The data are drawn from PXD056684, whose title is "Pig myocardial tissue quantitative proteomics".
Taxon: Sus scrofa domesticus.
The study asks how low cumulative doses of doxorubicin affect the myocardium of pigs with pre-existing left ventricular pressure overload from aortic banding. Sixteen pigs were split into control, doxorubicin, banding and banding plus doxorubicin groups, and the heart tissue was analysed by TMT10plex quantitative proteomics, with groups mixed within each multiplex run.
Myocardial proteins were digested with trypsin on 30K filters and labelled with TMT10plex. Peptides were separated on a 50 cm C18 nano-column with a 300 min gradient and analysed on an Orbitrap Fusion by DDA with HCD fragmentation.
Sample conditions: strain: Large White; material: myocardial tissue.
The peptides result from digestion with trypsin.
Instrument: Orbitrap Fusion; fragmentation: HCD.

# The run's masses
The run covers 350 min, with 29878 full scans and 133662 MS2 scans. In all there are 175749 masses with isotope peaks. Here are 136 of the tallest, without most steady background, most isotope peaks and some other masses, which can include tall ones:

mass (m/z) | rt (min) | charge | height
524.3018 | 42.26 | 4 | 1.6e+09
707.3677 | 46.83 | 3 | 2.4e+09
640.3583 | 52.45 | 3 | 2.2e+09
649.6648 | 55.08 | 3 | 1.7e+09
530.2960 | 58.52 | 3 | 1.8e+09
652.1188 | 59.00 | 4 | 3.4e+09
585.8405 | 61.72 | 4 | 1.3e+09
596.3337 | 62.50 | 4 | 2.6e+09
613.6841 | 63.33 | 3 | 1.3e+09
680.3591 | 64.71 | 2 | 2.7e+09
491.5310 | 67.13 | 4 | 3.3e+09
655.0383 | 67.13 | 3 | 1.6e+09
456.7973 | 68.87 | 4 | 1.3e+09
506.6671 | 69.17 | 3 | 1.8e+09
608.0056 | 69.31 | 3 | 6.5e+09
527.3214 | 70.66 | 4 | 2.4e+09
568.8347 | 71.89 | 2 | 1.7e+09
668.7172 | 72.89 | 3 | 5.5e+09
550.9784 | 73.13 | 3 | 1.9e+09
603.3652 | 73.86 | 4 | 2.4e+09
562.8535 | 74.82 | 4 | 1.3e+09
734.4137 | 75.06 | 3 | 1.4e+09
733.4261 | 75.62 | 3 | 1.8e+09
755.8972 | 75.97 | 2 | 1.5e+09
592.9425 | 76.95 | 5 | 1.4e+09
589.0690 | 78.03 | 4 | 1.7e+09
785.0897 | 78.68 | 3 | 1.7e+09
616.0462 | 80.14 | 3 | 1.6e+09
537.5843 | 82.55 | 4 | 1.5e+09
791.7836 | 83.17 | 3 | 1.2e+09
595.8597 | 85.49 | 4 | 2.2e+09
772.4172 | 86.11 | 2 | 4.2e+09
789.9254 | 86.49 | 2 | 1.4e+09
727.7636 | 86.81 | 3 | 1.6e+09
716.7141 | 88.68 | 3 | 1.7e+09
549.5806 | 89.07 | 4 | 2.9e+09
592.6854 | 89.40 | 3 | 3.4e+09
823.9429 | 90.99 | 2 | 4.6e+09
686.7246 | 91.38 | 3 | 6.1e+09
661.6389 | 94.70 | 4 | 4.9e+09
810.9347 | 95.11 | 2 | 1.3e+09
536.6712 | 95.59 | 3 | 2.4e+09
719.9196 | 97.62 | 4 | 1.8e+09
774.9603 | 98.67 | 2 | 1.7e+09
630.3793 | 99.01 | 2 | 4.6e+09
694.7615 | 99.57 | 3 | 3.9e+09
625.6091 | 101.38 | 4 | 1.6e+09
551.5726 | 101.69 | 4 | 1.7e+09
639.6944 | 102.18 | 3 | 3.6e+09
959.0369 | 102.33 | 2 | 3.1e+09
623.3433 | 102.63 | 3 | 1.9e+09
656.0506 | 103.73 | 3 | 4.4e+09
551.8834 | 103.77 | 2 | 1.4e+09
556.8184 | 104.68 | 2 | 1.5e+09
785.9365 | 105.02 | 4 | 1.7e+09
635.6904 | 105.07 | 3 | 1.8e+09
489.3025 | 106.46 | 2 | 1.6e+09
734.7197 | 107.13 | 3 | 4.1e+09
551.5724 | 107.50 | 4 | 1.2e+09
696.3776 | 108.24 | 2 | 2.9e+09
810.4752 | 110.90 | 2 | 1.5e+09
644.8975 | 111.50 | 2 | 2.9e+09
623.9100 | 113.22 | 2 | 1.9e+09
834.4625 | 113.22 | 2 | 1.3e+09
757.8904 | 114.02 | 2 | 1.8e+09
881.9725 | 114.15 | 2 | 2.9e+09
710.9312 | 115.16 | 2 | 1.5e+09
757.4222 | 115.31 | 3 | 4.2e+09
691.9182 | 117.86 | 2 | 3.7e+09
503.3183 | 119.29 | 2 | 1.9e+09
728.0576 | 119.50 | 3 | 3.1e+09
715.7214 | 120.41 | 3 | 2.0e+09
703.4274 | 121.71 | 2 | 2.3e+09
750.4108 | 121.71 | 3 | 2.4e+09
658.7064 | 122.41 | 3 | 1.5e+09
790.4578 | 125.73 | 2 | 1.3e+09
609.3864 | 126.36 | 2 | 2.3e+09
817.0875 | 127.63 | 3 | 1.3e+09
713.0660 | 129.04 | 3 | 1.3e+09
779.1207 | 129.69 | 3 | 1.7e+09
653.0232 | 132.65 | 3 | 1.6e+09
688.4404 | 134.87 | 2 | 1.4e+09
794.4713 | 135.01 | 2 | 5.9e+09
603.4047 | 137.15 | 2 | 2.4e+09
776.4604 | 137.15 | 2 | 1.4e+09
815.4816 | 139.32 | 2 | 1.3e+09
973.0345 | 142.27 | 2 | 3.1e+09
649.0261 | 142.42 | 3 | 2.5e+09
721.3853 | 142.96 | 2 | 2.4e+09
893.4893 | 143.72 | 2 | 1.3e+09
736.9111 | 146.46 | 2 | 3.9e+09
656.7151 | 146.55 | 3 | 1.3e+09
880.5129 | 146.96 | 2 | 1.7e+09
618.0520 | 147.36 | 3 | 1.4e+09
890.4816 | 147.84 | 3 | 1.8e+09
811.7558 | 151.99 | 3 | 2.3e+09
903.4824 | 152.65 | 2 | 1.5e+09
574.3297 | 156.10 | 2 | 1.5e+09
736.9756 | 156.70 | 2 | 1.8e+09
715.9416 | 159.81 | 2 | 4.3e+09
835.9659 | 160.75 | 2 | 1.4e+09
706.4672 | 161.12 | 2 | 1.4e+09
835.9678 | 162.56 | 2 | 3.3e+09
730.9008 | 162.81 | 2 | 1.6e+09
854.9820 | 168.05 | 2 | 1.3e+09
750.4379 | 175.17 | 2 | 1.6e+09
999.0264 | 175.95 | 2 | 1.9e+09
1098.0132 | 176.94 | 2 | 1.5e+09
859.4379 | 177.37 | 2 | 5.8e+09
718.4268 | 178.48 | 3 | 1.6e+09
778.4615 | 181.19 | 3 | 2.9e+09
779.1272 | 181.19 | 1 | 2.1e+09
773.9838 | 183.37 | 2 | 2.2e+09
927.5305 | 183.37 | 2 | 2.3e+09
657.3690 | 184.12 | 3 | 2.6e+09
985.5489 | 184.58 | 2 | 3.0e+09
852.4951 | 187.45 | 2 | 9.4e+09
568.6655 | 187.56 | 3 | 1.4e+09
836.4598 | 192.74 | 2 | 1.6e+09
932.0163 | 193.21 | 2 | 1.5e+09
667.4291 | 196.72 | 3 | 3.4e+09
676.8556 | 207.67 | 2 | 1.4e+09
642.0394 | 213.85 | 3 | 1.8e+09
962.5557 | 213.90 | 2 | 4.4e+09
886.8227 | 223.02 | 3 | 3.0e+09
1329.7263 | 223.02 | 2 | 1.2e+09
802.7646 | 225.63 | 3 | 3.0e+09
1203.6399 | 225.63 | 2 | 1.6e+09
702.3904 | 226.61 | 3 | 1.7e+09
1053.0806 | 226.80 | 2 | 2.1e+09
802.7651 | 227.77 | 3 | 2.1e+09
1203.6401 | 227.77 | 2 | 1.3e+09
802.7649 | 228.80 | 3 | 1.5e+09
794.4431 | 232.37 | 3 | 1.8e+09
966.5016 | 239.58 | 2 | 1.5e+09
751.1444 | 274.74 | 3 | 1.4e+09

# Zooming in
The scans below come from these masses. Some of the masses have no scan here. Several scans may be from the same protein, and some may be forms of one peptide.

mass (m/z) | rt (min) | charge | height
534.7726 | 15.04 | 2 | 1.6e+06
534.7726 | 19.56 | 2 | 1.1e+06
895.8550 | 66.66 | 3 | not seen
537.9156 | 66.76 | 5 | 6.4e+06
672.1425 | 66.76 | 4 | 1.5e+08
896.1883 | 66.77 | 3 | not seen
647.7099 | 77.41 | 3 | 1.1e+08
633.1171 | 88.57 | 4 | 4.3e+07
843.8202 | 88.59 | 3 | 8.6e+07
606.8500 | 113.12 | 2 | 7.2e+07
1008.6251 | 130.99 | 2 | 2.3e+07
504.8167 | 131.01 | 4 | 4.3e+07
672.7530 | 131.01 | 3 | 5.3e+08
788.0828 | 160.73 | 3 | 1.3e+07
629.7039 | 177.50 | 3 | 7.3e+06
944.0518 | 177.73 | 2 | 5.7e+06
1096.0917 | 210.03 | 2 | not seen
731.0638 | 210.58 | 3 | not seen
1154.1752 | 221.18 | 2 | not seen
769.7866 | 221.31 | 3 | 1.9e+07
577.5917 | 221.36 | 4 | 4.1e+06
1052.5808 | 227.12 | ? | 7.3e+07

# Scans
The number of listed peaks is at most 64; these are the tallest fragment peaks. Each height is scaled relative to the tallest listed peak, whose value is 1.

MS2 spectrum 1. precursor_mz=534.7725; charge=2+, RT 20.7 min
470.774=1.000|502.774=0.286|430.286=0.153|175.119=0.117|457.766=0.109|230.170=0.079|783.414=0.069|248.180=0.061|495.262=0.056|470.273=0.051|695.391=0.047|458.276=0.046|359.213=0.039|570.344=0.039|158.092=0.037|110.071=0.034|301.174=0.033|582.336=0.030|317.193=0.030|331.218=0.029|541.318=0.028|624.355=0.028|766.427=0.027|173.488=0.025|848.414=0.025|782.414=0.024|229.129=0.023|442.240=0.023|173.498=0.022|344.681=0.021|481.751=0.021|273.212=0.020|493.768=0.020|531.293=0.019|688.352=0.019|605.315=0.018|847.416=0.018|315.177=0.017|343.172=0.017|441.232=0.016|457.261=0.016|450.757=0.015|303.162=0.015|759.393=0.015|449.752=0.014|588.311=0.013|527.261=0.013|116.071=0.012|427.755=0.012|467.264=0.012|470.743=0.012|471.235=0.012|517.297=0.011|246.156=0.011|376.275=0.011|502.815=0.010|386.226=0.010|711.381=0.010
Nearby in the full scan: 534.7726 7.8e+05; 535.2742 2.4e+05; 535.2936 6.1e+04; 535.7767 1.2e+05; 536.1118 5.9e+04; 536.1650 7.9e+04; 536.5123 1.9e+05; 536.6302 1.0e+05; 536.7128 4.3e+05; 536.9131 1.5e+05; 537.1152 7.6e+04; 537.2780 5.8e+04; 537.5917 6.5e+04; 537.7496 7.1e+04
Peptide candidates:
  [TMT6plex]-EVM[Oxidation]M[Oxidation]AAR, 99%
From: Cytochrome c oxidase subunit 5B, mitochondrial (COX5B, Q5S3G4)
Identified fragments:
- 175.119: y1
- 246.156: y2
- 317.193: y3
- 359.213: b1
- 458.276: b2
- 605.315: b3
- 158.092: y1-NH3
- 229.129: y2-NH3
- 541.318: b3-CH4SO
- 688.352: b4-CH4SO
- 759.393: b5-CH4SO
- 331.218: a1
- 430.286: a2
- 502.774: parent-CH4SO 2+
- 230.170: tag ion

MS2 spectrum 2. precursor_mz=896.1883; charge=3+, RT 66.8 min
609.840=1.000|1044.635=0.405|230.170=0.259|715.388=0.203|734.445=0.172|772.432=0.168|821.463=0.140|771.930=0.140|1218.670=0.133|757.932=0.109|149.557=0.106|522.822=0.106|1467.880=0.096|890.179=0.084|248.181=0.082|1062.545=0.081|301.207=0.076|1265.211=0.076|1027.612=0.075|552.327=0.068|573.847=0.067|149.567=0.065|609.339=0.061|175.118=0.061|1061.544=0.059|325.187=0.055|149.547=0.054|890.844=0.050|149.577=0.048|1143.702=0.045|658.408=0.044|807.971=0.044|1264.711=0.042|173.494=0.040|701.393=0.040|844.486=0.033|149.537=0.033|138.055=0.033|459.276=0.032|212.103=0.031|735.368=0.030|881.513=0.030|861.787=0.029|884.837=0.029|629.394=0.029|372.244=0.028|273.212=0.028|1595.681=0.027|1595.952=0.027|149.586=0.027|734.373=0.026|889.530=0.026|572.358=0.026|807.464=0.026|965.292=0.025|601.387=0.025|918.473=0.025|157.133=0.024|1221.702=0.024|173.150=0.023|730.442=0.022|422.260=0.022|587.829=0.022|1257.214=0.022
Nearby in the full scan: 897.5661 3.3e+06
Peptide candidates:
  [TMT6plex]-AASGTK[TMT6plex]EDPNLVPSITNK[TMT6plex]R selected as M+1, 99%
From: Cytochrome c oxidase subunit 5B, mitochondrial (COX5B, Q5S3G4)
Identified fragments:
- 175.118: y1
- 1044.635: y7
- 522.822: y7 2+
- 1143.702: y8
- 572.358: y8 2+
- 1467.880: y11
- 734.445: y11 2+
- 301.207: b1
- 372.244: b2
- 459.276: b3
- 552.327: b7 2+
- 1218.670: b8
- 609.840: b8 2+
- 715.388: b10 2+
- 771.930: b11 2+
- 821.463: b12 2+
- 629.394: y3-NH3
- 730.442: y4-NH3
- 1027.612: y7-NH3
- 273.212: a1
- 890.179: parent-NH3 3+
- 212.103: PN internal
- 325.187: PNL internal
- 230.170: tag ion
- 772.432: b11 2+ isotope

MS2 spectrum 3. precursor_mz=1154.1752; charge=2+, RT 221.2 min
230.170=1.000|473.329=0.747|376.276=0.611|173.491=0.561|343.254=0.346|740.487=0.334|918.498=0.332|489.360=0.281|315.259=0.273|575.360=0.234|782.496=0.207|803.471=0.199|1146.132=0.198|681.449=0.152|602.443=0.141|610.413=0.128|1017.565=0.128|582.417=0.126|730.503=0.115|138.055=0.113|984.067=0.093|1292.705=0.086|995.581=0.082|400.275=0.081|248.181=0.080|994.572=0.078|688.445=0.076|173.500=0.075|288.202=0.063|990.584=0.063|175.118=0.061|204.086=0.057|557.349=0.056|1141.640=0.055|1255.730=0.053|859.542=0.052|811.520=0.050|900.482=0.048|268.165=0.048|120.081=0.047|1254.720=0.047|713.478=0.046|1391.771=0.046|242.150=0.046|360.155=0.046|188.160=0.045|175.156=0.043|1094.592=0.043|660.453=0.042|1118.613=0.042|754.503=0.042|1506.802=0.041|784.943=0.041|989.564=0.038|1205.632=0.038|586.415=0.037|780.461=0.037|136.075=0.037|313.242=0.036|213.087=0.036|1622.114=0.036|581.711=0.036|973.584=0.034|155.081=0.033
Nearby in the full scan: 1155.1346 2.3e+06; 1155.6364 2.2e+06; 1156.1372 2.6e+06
Peptide candidates:
  [TMT6plex]-IGPIATPDFIQNAPGLPK[TMT6plex], 99%
From: Propionate--CoA ligase (ACSS2, A0A8D1WY44)
Identified fragments:
- 376.276: y1
- 473.329: y2
- 586.415: y3
- 740.487: y5
- 811.520: y6
- 343.254: b1
- 400.275: b2
- 610.413: b4
- 681.449: b5
- 782.496: b6
- 994.572: b8
- 1141.640: b9
- 1254.720: b10
- 315.259: a1
- 582.417: a4
- 754.503: a6
- 268.165: GPI internal
- 360.155: PDF internal
- 120.081: imm. F
- 230.170: tag ion
- 995.581: b8 isotope
- 1255.730: b10 isotope

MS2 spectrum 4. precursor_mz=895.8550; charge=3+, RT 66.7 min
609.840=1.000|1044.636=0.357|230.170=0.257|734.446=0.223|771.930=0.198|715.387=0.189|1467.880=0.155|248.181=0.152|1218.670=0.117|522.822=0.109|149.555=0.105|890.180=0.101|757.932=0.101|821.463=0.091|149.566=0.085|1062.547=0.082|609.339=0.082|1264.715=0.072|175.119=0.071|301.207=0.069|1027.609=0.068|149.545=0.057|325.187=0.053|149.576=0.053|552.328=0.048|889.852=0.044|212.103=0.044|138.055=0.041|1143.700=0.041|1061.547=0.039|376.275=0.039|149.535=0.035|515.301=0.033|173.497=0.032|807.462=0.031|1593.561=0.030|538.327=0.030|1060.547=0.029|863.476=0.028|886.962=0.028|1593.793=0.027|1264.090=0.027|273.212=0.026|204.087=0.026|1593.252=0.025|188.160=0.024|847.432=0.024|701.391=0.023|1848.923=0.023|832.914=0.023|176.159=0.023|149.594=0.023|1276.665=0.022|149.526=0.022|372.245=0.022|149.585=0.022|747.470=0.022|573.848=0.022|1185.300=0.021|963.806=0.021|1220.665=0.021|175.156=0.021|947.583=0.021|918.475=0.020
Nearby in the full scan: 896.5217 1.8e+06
Peptide candidates:
  [TMT6plex]-AASGTK[TMT6plex]EDPNLVPSITNK[TMT6plex]R, 99%
From: Cytochrome c oxidase subunit 5B, mitochondrial (COX5B, Q5S3G4)
Identified fragments:
- 175.119: y1
- 747.470: y4
- 947.583: y6
- 1044.636: y7
- 522.822: y7 2+
- 1143.700: y8
- 1467.880: y11
- 734.446: y11 2+
- 301.207: b1
- 372.245: b2
- 552.328: b7 2+
- 1218.670: b8
- 609.840: b8 2+
- 715.387: b10 2+
- 771.930: b11 2+
- 821.463: b12 2+
- 1027.609: y7-NH3
- 273.212: a1
- 889.852: parent-H2O 3+
- 890.180: parent-NH3 3+
- 212.103: PN internal
- 325.187: PNL internal
- 230.170: tag ion

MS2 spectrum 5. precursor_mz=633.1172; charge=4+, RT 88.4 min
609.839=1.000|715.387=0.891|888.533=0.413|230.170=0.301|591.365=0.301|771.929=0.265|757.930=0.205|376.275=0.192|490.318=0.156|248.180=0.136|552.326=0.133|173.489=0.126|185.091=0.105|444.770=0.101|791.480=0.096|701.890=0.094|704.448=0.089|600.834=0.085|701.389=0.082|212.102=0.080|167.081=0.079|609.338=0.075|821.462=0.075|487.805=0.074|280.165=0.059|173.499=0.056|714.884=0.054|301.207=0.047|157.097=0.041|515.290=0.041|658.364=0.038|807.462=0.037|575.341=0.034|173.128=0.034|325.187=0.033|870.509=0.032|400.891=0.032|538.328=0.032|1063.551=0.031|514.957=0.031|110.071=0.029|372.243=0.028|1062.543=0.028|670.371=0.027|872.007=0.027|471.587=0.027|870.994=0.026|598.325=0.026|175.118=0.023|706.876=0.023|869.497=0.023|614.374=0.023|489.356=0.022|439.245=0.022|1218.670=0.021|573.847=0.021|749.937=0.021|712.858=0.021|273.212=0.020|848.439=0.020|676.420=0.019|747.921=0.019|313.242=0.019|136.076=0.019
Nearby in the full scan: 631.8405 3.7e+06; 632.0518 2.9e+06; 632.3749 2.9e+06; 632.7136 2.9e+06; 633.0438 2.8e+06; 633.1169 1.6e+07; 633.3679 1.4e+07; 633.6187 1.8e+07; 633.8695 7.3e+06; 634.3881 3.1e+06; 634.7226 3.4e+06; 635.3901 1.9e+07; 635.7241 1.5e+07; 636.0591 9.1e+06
Compared with scan 4, the neutral mass is about 156.10 Da lighter. Shared peaks include scan 4's b1, b2, b7 2+, b8, b8 2+, b10 2+, b11 2+ and b12 2+. Shifted by that mass, divided by the ion's charge: that scan's y4 to 591.365 (y3 here), y6 to 791.480 (y5 here), y7 to 888.533 (y6 here), y7 2+ to 444.770 (y6 2+ here).
Peptide candidates:
  [TMT6plex]-AASGTK[TMT6plex]EDPNLVPSITNK[TMT6plex], 99%
From: Cytochrome c oxidase subunit 5B, mitochondrial (COX5B, Q5S3G4)
Identified fragments:
- 376.275: y1
- 490.318: y2
- 591.365: y3
- 704.448: y4
- 791.480: y5
- 888.533: y6
- 444.770: y6 2+
- 301.207: b1
- 372.243: b2
- 487.805: b6 2+
- 552.326: b7 2+
- 1218.670: b8
- 609.839: b8 2+
- 658.364: b9 2+
- 715.387: b10 2+
- 771.929: b11 2+
- 821.462: b12 2+
- 600.834: b8-H2O 2+
- 706.876: b10-NH3 2+
- 273.212: a1
- 157.097: PS-CO internal
- 167.081: PS-H2O internal
- 185.091: PS internal
- 212.102: PN internal
- 325.187: PNL internal
- 230.170: tag ion

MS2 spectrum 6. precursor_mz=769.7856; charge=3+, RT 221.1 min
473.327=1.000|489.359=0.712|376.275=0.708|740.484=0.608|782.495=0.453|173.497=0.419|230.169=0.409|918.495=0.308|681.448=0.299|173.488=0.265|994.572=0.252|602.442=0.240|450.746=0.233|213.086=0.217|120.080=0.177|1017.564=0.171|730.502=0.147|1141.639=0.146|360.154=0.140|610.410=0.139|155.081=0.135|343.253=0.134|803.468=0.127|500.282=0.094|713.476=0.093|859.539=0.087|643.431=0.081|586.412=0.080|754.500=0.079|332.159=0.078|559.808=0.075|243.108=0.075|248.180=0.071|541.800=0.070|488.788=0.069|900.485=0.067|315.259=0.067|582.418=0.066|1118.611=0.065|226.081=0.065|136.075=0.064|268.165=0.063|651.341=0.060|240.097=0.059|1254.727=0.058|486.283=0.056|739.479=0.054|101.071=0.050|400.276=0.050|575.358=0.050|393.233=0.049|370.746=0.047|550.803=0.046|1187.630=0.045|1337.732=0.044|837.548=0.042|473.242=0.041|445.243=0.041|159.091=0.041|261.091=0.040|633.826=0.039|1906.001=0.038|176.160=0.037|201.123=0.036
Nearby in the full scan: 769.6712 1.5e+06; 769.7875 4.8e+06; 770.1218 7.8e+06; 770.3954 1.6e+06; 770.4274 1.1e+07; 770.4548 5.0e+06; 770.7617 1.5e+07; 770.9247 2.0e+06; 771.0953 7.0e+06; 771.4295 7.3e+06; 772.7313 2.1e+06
Same neutral mass as scan 3, at another charge and at about the same time. Shared peaks include that scan's b6, b8, b9, b10, y1, y2, y3 and y5.
Peptide candidates:
  [TMT6plex]-IGPIATPDFIQNAPGLPK[TMT6plex], 99%
From: Propionate--CoA ligase (ACSS2, A0A8D1WY44)
Identified fragments:
- 376.275: y1
- 473.327: y2
- 586.412: y3
- 643.431: y4
- 740.484: y5
- 370.746: y5 2+
- 343.253: b1
- 400.276: b2
- 610.410: b4
- 681.448: b5
- 782.495: b6
- 994.572: b8
- 1141.639: b9
- 1254.727: b10
- 315.259: a1
- 582.418: a4
- 754.500: a6
- 155.081: GP internal
- 213.086: PD internal
- 243.108: QN internal
- 268.165: GPI internal
- 360.154: PDF internal
- 101.071: imm. Q
- 120.080: imm. F
- 230.169: tag ion

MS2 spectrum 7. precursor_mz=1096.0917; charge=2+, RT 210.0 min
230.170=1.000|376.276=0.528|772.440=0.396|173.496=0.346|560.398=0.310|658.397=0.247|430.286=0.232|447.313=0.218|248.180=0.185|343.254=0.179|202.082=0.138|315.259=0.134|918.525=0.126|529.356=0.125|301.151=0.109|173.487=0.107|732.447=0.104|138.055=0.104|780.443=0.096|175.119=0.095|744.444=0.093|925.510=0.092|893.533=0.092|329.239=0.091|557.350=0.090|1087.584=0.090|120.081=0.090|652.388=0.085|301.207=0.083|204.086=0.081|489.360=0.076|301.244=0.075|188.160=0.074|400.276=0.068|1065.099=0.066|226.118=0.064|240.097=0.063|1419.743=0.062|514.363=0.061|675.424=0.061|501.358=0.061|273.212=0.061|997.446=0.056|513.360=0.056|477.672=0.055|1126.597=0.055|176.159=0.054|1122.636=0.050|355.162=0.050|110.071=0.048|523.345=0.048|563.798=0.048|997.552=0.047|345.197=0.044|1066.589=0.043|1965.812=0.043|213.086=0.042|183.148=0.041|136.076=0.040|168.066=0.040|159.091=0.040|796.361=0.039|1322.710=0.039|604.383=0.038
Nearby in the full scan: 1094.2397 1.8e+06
Peptide candidates:
  [TMT6plex]-LSVENPQEFWGDIAK[TMT6plex], 99%
From: Propionate--CoA ligase (ACSS2, A0A8D1WY44)
Identified fragments:
- 376.276: y1
- 447.313: y2
- 560.398: y3
- 675.424: y4
- 732.447: y5
- 918.525: y6
- 1419.743: y10
- 343.254: b1
- 430.286: b2
- 529.356: b3
- 658.397: b4
- 772.440: b5
- 997.552: b7
- 1126.597: b8
- 315.259: a1
- 501.358: a3
- 744.444: a5
- 1087.584: parent-NH3 2+
- 226.118: PQ internal
- 355.162: PQE internal
- 120.081: imm. F
- 159.091: imm. W
- 230.170: tag ion

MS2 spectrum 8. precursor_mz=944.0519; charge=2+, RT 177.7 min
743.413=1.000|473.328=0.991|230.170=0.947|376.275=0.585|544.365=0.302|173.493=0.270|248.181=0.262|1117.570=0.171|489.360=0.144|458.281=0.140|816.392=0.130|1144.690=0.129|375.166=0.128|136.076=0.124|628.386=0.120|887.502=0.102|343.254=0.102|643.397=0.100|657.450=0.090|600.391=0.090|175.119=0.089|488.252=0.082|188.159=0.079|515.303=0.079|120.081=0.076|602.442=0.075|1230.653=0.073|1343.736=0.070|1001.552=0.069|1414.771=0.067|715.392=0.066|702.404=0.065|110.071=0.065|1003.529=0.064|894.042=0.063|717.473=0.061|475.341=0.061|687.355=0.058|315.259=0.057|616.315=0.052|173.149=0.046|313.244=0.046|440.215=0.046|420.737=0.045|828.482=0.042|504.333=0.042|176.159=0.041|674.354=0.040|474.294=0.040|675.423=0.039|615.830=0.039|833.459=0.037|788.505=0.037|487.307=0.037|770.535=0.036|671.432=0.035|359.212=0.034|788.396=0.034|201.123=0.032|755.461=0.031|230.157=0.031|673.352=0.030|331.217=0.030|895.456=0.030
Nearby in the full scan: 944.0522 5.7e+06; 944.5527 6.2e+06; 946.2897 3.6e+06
Peptide candidates:
  [TMT6plex]-K[Succinyl]GLDPYNILAPK[TMT6plex], 90%
From: Cytochrome c oxidase subunit 5B, mitochondrial (COX5B, Q5S3G4)
Identified fragments:
- 376.275: y1
- 473.328: y2
- 544.365: y3
- 657.450: y4
- 770.535: y5
- 1144.690: y8
- 458.281: b1
- 515.303: b2
- 628.386: b3
- 743.413: b4
- 1003.529: b6
- 1117.570: b7
- 1230.653: b8
- 615.830: b8 2+
- 1343.736: b9
- 1414.771: b10
- 487.307: a2
- 600.391: a3
- 375.166: PYN internal
- 488.252: PYNI internal
- 136.076: imm. Y
- 230.170: tag ion

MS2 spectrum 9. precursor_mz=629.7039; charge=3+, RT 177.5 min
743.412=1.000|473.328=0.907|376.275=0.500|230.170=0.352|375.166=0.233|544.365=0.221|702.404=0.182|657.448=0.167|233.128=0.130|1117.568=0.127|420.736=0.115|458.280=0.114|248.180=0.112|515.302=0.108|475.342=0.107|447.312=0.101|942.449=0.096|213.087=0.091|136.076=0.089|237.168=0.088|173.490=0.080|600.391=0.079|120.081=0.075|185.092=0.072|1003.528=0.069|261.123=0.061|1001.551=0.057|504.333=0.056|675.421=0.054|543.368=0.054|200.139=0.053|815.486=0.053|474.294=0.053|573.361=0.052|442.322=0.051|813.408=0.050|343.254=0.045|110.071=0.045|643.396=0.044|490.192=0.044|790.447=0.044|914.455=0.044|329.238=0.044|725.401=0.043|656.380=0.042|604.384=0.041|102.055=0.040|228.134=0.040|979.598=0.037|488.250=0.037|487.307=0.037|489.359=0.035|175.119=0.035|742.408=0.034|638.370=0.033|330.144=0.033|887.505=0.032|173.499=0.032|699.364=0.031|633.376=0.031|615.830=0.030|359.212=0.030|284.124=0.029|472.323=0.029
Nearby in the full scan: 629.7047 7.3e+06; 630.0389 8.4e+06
The same neutral mass as scan 8, at another charge and at about the same time. Recurring here: scan 8's b4, b6, b7, b8 2+, y1, y2, y3 and y4.
Peptide candidates:
  [TMT6plex]-K[Succinyl]GLDPYNILAPK[TMT6plex], 90%
From: Cytochrome c oxidase subunit 5B, mitochondrial (COX5B, Q5S3G4)
Identified fragments:
- 376.275: y1
- 473.328: y2
- 237.168: y2 2+
- 544.365: y3
- 657.448: y4
- 458.280: b1
- 515.302: b2
- 743.412: b4
- 420.736: b5 2+
- 1003.528: b6
- 1117.568: b7
- 615.830: b8 2+
- 725.401: b4-H2O
- 487.307: a2
- 600.391: a3
- 185.092: DP-CO internal
- 200.139: NI-CO internal
- 213.087: DP internal
- 228.134: NI internal
- 233.128: PY-CO internal
- 261.123: PY internal
- 375.166: PYN internal
- 488.250: PYNI internal
- 490.192: DPYN internal
- 136.076: imm. Y
- 230.170: tag ion

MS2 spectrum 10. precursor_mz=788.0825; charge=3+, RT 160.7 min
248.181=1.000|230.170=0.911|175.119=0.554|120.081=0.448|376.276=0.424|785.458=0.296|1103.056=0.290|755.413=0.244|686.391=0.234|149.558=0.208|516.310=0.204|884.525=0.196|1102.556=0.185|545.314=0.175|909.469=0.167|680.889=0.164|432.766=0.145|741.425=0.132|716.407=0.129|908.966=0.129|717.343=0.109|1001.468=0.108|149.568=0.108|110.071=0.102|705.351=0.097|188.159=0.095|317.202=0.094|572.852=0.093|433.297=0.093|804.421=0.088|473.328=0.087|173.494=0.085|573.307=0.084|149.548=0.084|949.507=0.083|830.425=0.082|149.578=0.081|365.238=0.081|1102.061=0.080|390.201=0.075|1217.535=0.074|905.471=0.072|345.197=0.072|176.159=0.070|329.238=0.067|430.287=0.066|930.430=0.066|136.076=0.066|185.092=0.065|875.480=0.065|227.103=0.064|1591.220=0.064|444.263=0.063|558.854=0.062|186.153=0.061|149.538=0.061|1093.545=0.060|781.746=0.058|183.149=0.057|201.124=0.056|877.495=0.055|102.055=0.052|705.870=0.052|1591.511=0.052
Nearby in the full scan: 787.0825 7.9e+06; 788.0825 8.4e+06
Peptide candidates:
  [TMT6plex]-VDEIVVLSGDNSTVTSEVNR, 98%
From: Flotillin (FLOT2, A0A8D0UCX3)
Identified fragments:
- 175.119: y1
- 705.351: y6
- 804.421: y7
- 905.471: y8
- 329.238: b1
- 444.263: b2
- 573.307: b3
- 686.391: b4
- 785.458: b5
- 884.525: b6
- 545.314: a3
- 102.055: imm. E
- 230.170: tag ion

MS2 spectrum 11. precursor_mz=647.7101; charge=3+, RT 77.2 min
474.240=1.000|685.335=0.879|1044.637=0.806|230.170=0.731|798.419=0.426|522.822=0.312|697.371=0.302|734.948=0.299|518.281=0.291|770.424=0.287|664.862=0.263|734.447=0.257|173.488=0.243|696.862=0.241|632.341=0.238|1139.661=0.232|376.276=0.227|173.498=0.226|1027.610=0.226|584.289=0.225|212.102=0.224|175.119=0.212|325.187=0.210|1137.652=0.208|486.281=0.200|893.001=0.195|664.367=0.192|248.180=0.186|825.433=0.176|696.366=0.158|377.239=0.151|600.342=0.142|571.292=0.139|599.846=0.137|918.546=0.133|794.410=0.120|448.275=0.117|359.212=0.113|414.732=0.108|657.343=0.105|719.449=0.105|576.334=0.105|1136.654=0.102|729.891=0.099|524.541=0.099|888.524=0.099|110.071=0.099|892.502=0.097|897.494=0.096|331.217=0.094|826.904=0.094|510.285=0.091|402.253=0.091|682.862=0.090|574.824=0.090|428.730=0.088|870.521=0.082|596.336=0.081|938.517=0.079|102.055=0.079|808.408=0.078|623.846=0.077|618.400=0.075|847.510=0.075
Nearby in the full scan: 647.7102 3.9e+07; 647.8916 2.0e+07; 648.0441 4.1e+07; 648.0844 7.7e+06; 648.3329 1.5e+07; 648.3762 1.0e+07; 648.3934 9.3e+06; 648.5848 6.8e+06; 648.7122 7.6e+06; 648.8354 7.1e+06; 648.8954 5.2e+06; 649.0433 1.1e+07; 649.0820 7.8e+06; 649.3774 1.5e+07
Relative to scan 4, the neutral mass is about 744.43 Da lighter. Recurring here: that scan's y1, y7, y7 2+ and y11 2+. Moved by the same mass: that scan's b8 to 474.240 (b2 here).
Peptide candidates:
  [TMT6plex]-EDPNLVPSITNK[TMT6plex]R, 99%
From: Cytochrome c oxidase subunit 5B, mitochondrial (COX5B, Q5S3G4)
Identified fragments:
- 175.119: y1
- 1044.637: y7
- 522.822: y7 2+
- 734.447: y11 2+
- 359.212: b1
- 474.240: b2
- 571.292: b3
- 685.335: b4
- 798.419: b5
- 897.494: b6
- 1027.610: y7-NH3
- 331.217: a1
- 657.343: a4
- 770.424: a5
- 325.187: PNL internal
- 870.521: PSITNK[TMT6plex] internal
- 102.055: imm. E
- 230.170: tag ion
- 734.948: y11 2+ isotope
Likely also present: [TMT6plex]-K[TMT6plex]M[Oxidation]EGDLNEMEIQLSHANR/4 at m/z 648.08, with y5 584.289, y6 697.371, y7 825.433, y8 938.517

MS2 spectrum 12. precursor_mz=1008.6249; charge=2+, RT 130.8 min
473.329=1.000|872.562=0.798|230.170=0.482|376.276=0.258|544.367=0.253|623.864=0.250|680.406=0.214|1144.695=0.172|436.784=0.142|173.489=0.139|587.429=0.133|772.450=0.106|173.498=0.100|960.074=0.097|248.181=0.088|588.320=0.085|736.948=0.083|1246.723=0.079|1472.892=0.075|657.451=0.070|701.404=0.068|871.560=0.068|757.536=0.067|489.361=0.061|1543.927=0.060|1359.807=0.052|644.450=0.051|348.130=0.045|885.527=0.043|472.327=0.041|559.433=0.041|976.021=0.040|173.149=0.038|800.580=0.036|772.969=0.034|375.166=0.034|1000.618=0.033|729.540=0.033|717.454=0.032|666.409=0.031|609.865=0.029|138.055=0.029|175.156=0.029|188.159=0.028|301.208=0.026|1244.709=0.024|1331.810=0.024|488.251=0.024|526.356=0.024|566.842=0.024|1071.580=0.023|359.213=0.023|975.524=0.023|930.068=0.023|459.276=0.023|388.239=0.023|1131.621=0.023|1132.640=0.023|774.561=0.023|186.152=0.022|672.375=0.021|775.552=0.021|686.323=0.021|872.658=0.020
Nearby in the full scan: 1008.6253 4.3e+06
Against scan 9, the neutral mass is about 129.15 Da heavier. The peaks in common include that scan's y1, y2, y3 and y4. Moved by the same mass, divided by the ion's charge: that scan's b1 to 587.429, b2 to 644.450, b4 to 872.562, b7 to 1246.723, b8 2+ to 680.406.
Peptide candidates:
  [TMT6plex]-K[TMT6plex]GLDPYNILAPK[TMT6plex], 99%
From: Cytochrome c oxidase subunit 5B, mitochondrial (COX5B, Q5S3G4)
Identified fragments:
- 376.276: y1
- 473.329: y2
- 544.367: y3
- 657.451: y4
- 1144.695: y8
- 587.429: b1
- 644.450: b2
- 757.536: b3
- 872.562: b4
- 566.842: b6 2+
- 1246.723: b7
- 623.864: b7 2+
- 1359.807: b8
- 680.406: b8 2+
- 1472.892: b9
- 736.948: b9 2+
- 1543.927: b10
- 526.356: y3-H2O
- 559.433: a1
- 729.540: a3
- 1331.810: a8
- 375.166: PYN internal
- 488.251: PYNI internal
- 672.375: PYNILA internal
- 230.170: tag ion

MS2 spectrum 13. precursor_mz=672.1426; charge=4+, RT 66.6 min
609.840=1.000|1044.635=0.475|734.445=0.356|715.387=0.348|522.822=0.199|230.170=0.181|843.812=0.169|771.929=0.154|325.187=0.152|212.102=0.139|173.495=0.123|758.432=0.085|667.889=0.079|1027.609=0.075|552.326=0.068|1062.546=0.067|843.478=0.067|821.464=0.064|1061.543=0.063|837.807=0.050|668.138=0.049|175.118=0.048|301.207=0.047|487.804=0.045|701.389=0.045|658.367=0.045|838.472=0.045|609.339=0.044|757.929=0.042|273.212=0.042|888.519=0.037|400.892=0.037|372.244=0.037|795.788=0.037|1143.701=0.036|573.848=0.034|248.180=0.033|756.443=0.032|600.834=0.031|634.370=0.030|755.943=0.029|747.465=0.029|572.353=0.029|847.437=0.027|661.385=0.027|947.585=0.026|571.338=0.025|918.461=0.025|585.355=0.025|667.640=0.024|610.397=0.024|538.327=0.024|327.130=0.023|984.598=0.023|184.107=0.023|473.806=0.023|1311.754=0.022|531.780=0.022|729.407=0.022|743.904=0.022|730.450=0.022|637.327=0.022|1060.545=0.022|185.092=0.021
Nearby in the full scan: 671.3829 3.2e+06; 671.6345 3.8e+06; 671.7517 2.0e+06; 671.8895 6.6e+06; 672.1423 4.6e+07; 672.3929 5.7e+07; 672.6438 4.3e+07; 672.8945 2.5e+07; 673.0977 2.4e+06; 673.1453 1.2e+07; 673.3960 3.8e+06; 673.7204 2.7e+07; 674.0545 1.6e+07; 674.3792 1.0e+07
The same neutral mass as scan 4, in a different charge state and at about the same time. Shared peaks include that scan's b12 2+, y1, y4, y6, y7, y7 2+, y8 and y11 2+.
Peptide candidates:
  [TMT6plex]-AASGTK[TMT6plex]EDPNLVPSITNK[TMT6plex]R, 99%
From: Cytochrome c oxidase subunit 5B, mitochondrial (COX5B, Q5S3G4)
Identified fragments:
- 175.118: y1
- 747.465: y4
- 947.585: y6
- 1044.635: y7
- 522.822: y7 2+
- 1143.701: y8
- 572.353: y8 2+
- 734.445: y11 2+
- 795.788: y18 3+
- 301.207: b1
- 372.244: b2
- 487.804: b6 2+
- 552.326: b7 2+
- 609.840: b8 2+
- 658.367: b9 2+
- 715.387: b10 2+
- 771.929: b11 2+
- 821.464: b12 2+
- 1027.609: y7-NH3
- 600.834: b8-H2O 2+
- 273.212: a1
- 667.640: parent-H2O 4+
- 667.889: parent-NH3 4+
- 184.107: PN-CO internal
- 185.092: PS internal
- 212.102: PN internal
- 325.187: PNL internal
- 327.130: DPN internal
- 230.170: tag ion
- 668.138: parent-NH3 4+ isotope

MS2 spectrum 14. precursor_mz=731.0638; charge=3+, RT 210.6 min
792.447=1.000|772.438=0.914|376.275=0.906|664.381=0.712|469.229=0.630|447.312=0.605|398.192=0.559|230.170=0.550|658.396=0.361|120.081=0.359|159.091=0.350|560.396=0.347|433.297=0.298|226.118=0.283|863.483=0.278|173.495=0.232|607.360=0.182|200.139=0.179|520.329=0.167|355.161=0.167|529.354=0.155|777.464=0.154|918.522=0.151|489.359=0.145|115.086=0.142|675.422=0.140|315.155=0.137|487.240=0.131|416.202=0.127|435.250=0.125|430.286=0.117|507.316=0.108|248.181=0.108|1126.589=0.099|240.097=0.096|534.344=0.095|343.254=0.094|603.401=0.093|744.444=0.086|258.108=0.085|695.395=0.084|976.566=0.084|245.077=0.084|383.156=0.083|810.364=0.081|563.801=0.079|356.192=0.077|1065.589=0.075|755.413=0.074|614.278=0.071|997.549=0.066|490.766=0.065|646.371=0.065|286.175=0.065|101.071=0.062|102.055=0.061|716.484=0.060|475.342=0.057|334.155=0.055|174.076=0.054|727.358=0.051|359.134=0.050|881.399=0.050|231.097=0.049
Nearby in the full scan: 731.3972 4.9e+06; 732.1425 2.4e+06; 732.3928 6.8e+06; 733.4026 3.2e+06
The same neutral mass as scan 7, at another charge. Recurring here: scan 7's b5, b7, b8, y1, y2, y3, y4 and y6.
Peptide candidates:
  [TMT6plex]-LSVENPQEFWGDIAK[TMT6plex], 99%
From: Propionate--CoA ligase (ACSS2, A0A8D1WY44)
Identified fragments:
- 376.275: y1
- 447.312: y2
- 560.396: y3
- 675.422: y4
- 918.522: y6
- 1065.589: y7
- 343.254: b1
- 430.286: b2
- 529.354: b3
- 658.396: b4
- 772.438: b5
- 997.549: b7
- 1126.589: b8
- 755.413: b5-NH3
- 744.444: a5
- 355.161: PQE internal
- 359.134: WGD internal
- 101.071: imm. Q
- 102.055: imm. E
- 120.081: imm. F
- 159.091: imm. W
- 230.170: tag ion

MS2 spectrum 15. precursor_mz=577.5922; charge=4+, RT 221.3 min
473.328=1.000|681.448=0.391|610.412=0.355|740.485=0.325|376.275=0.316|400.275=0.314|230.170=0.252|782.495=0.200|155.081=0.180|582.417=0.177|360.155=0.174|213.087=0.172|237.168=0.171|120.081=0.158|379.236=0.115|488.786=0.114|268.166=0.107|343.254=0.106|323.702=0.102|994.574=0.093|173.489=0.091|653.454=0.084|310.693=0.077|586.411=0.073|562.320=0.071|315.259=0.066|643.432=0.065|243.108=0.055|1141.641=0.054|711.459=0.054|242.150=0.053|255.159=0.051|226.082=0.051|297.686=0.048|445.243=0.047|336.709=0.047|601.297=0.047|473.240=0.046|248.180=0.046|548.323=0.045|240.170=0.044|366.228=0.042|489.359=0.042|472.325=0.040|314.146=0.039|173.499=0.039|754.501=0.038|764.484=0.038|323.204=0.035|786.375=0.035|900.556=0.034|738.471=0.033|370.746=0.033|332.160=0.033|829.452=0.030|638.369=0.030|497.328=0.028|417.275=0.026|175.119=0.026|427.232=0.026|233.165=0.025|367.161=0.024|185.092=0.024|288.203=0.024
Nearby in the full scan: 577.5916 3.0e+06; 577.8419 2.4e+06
The same neutral mass as scan 3, in a different charge state and at about the same time. The peaks in common include scan 3's b5, b6, b8, b9, y1, y2, y3 and y5.
Peptide candidates:
  [TMT6plex]-IGPIATPDFIQNAPGLPK[TMT6plex], 99%
From: Propionate--CoA ligase (ACSS2, A0A8D1WY44)
Identified fragments:
- 376.275: y1
- 473.328: y2
- 237.168: y2 2+
- 586.411: y3
- 643.432: y4
- 740.485: y5
- 370.746: y5 2+
- 343.254: b1
- 400.275: b2
- 497.328: b3
- 610.412: b4
- 681.448: b5
- 782.495: b6
- 994.574: b8
- 1141.641: b9
- 764.484: b6-H2O
- 315.259: a1
- 582.417: a4
- 653.454: a5
- 754.501: a6
- 155.081: GP internal
- 185.092: PD-CO internal
- 213.087: PD internal
- 242.150: IQ internal
- 243.108: QN internal
- 268.166: GPI internal
- 314.146: QNA internal
- 360.155: PDF internal
- 427.232: IQNA internal
- 473.240: PDFI internal
- 601.297: PDFIQ internal
- 120.081: imm. F
- 230.170: tag ion

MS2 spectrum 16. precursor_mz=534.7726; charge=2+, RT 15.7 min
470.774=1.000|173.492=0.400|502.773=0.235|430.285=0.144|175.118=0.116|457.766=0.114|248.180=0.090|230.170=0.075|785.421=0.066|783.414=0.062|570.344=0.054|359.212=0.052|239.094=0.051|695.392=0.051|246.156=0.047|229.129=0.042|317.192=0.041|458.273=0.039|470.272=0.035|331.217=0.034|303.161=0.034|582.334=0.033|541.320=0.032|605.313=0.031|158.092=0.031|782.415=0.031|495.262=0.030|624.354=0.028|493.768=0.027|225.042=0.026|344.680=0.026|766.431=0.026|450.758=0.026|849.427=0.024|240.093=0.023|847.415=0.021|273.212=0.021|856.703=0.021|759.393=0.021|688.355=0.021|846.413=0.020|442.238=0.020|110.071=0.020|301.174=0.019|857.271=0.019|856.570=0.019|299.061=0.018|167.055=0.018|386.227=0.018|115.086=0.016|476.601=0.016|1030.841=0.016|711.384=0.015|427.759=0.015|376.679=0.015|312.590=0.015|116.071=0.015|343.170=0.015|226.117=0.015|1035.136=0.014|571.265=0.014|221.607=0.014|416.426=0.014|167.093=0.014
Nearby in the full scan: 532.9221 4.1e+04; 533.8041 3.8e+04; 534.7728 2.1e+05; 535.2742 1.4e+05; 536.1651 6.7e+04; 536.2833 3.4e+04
The same precursor as scan 1, but 5 min earlier. Shared peaks include scan 1's b1, b3, y1, y2 and y3.
Peptide candidates:
  [TMT6plex]-EVM[Oxidation]M[Oxidation]AAR, 99%
From: Cytochrome c oxidase subunit 5B, mitochondrial (COX5B, Q5S3G4)
Identified fragments:
- 175.118: y1
- 246.156: y2
- 317.192: y3
- 359.212: b1
- 605.313: b3
- 158.092: y1-NH3
- 229.129: y2-NH3
- 541.320: b3-CH4SO
- 688.355: b4-CH4SO
- 759.393: b5-CH4SO
- 331.217: a1
- 430.285: a2
- 502.773: parent-CH4SO 2+
- 230.170: tag ion

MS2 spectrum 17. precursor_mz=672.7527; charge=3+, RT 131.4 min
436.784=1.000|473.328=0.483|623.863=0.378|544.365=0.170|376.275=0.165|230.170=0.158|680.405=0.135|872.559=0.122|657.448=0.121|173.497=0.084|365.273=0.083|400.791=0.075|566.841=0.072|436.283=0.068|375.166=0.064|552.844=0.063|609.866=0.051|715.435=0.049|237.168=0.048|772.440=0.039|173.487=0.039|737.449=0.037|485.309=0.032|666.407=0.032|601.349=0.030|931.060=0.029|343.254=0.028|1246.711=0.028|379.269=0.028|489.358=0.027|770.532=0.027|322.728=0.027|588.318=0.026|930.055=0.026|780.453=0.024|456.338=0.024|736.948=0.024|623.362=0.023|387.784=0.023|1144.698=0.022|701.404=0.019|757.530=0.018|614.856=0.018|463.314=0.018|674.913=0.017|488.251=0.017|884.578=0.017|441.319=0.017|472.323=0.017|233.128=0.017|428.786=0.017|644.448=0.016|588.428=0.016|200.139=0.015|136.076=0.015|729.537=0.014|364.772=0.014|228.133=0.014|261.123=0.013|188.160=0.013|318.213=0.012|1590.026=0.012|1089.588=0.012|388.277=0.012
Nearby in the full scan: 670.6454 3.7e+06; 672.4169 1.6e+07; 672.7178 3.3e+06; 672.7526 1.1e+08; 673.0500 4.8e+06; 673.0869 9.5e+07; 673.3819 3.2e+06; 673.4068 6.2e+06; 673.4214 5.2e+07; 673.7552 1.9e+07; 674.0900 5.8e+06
Same neutral mass as scan 12, at another charge. The peaks in common include scan 12's b7 2+, b8 2+, b9 2+, y1, y2, y3, y4 and y8.
Peptide candidates:
  [TMT6plex]-K[TMT6plex]GLDPYNILAPK[TMT6plex], 99%
From: Cytochrome c oxidase subunit 5B, mitochondrial (COX5B, Q5S3G4)
Identified fragments:
- 376.275: y1
- 473.328: y2
- 237.168: y2 2+
- 544.365: y3
- 657.448: y4
- 770.532: y5
- 884.578: y6
- 1144.698: y8
- 644.448: b2
- 322.728: b2 2+
- 757.530: b3
- 379.269: b3 2+
- 872.559: b4
- 436.784: b4 2+
- 485.309: b5 2+
- 566.841: b6 2+
- 1246.711: b7
- 623.863: b7 2+
- 680.405: b8 2+
- 736.948: b9 2+
- 614.856: b7-H2O 2+
- 729.537: a3
- 200.139: NI-CO internal
- 228.133: NI internal
- 233.128: PY-CO internal
- 261.123: PY internal
- 375.166: PYN internal
- 488.251: PYNI internal
- 136.076: imm. Y
- 230.170: tag ion
- 737.449: b9 2+ isotope

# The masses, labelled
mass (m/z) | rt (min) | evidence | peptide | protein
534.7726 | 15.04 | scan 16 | [TMT6plex]-EVM[Oxidation]M[Oxidation]AAR | COX5B
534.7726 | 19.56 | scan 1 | [TMT6plex]-EVM[Oxidation]M[Oxidation]AAR | COX5B
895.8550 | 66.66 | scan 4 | [TMT6plex]-AASGTK[TMT6plex]EDPNLVPSITNK[TMT6plex]R | COX5B
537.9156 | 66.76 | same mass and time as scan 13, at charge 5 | [TMT6plex]-AASGTK[TMT6plex]EDPNLVPSITNK[TMT6plex]R | COX5B
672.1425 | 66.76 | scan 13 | [TMT6plex]-AASGTK[TMT6plex]EDPNLVPSITNK[TMT6plex]R | COX5B
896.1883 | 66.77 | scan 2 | [TMT6plex]-AASGTK[TMT6plex]EDPNLVPSITNK[TMT6plex]R selected as M+1 | COX5B
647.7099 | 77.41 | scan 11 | [TMT6plex]-EDPNLVPSITNK[TMT6plex]R | COX5B
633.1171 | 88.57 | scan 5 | [TMT6plex]-AASGTK[TMT6plex]EDPNLVPSITNK[TMT6plex] | COX5B
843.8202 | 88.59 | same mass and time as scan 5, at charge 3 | [TMT6plex]-AASGTK[TMT6plex]EDPNLVPSITNK[TMT6plex] | COX5B
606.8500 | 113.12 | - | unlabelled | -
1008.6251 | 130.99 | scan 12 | [TMT6plex]-K[TMT6plex]GLDPYNILAPK[TMT6plex] | COX5B
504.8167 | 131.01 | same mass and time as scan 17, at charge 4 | [TMT6plex]-K[TMT6plex]GLDPYNILAPK[TMT6plex] | COX5B
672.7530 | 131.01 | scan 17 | [TMT6plex]-K[TMT6plex]GLDPYNILAPK[TMT6plex] | COX5B
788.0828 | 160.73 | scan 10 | [TMT6plex]-VDEIVVLSGDNSTVTSEVNR | FLOT2
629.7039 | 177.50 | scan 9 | [TMT6plex]-K[Succinyl]GLDPYNILAPK[TMT6plex] | COX5B
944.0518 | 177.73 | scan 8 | [TMT6plex]-K[Succinyl]GLDPYNILAPK[TMT6plex] | COX5B
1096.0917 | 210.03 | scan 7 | [TMT6plex]-LSVENPQEFWGDIAK[TMT6plex] | ACSS2
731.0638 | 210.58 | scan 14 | [TMT6plex]-LSVENPQEFWGDIAK[TMT6plex] | ACSS2
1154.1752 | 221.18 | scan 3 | [TMT6plex]-IGPIATPDFIQNAPGLPK[TMT6plex] | ACSS2
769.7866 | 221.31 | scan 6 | [TMT6plex]-IGPIATPDFIQNAPGLPK[TMT6plex] | ACSS2
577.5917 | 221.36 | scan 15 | [TMT6plex]-IGPIATPDFIQNAPGLPK[TMT6plex] | ACSS2
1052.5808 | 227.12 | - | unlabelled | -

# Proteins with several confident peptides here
- Scans 1, 2, 4, 5, 8, 9, 11, 12, 13, 16 and 17: 5 peptides of Cytochrome c oxidase subunit 5B, mitochondrial (COX5B, Q5S3G4). These scans cover residues 50-87 of its 129 residues.
- Scans 3, 6, 7, 14 and 15: 2 peptides of Propionate--CoA ligase (ACSS2, A0A8D1WY44). These scans cover residues 53-67 and 652-669 of its 714 residues.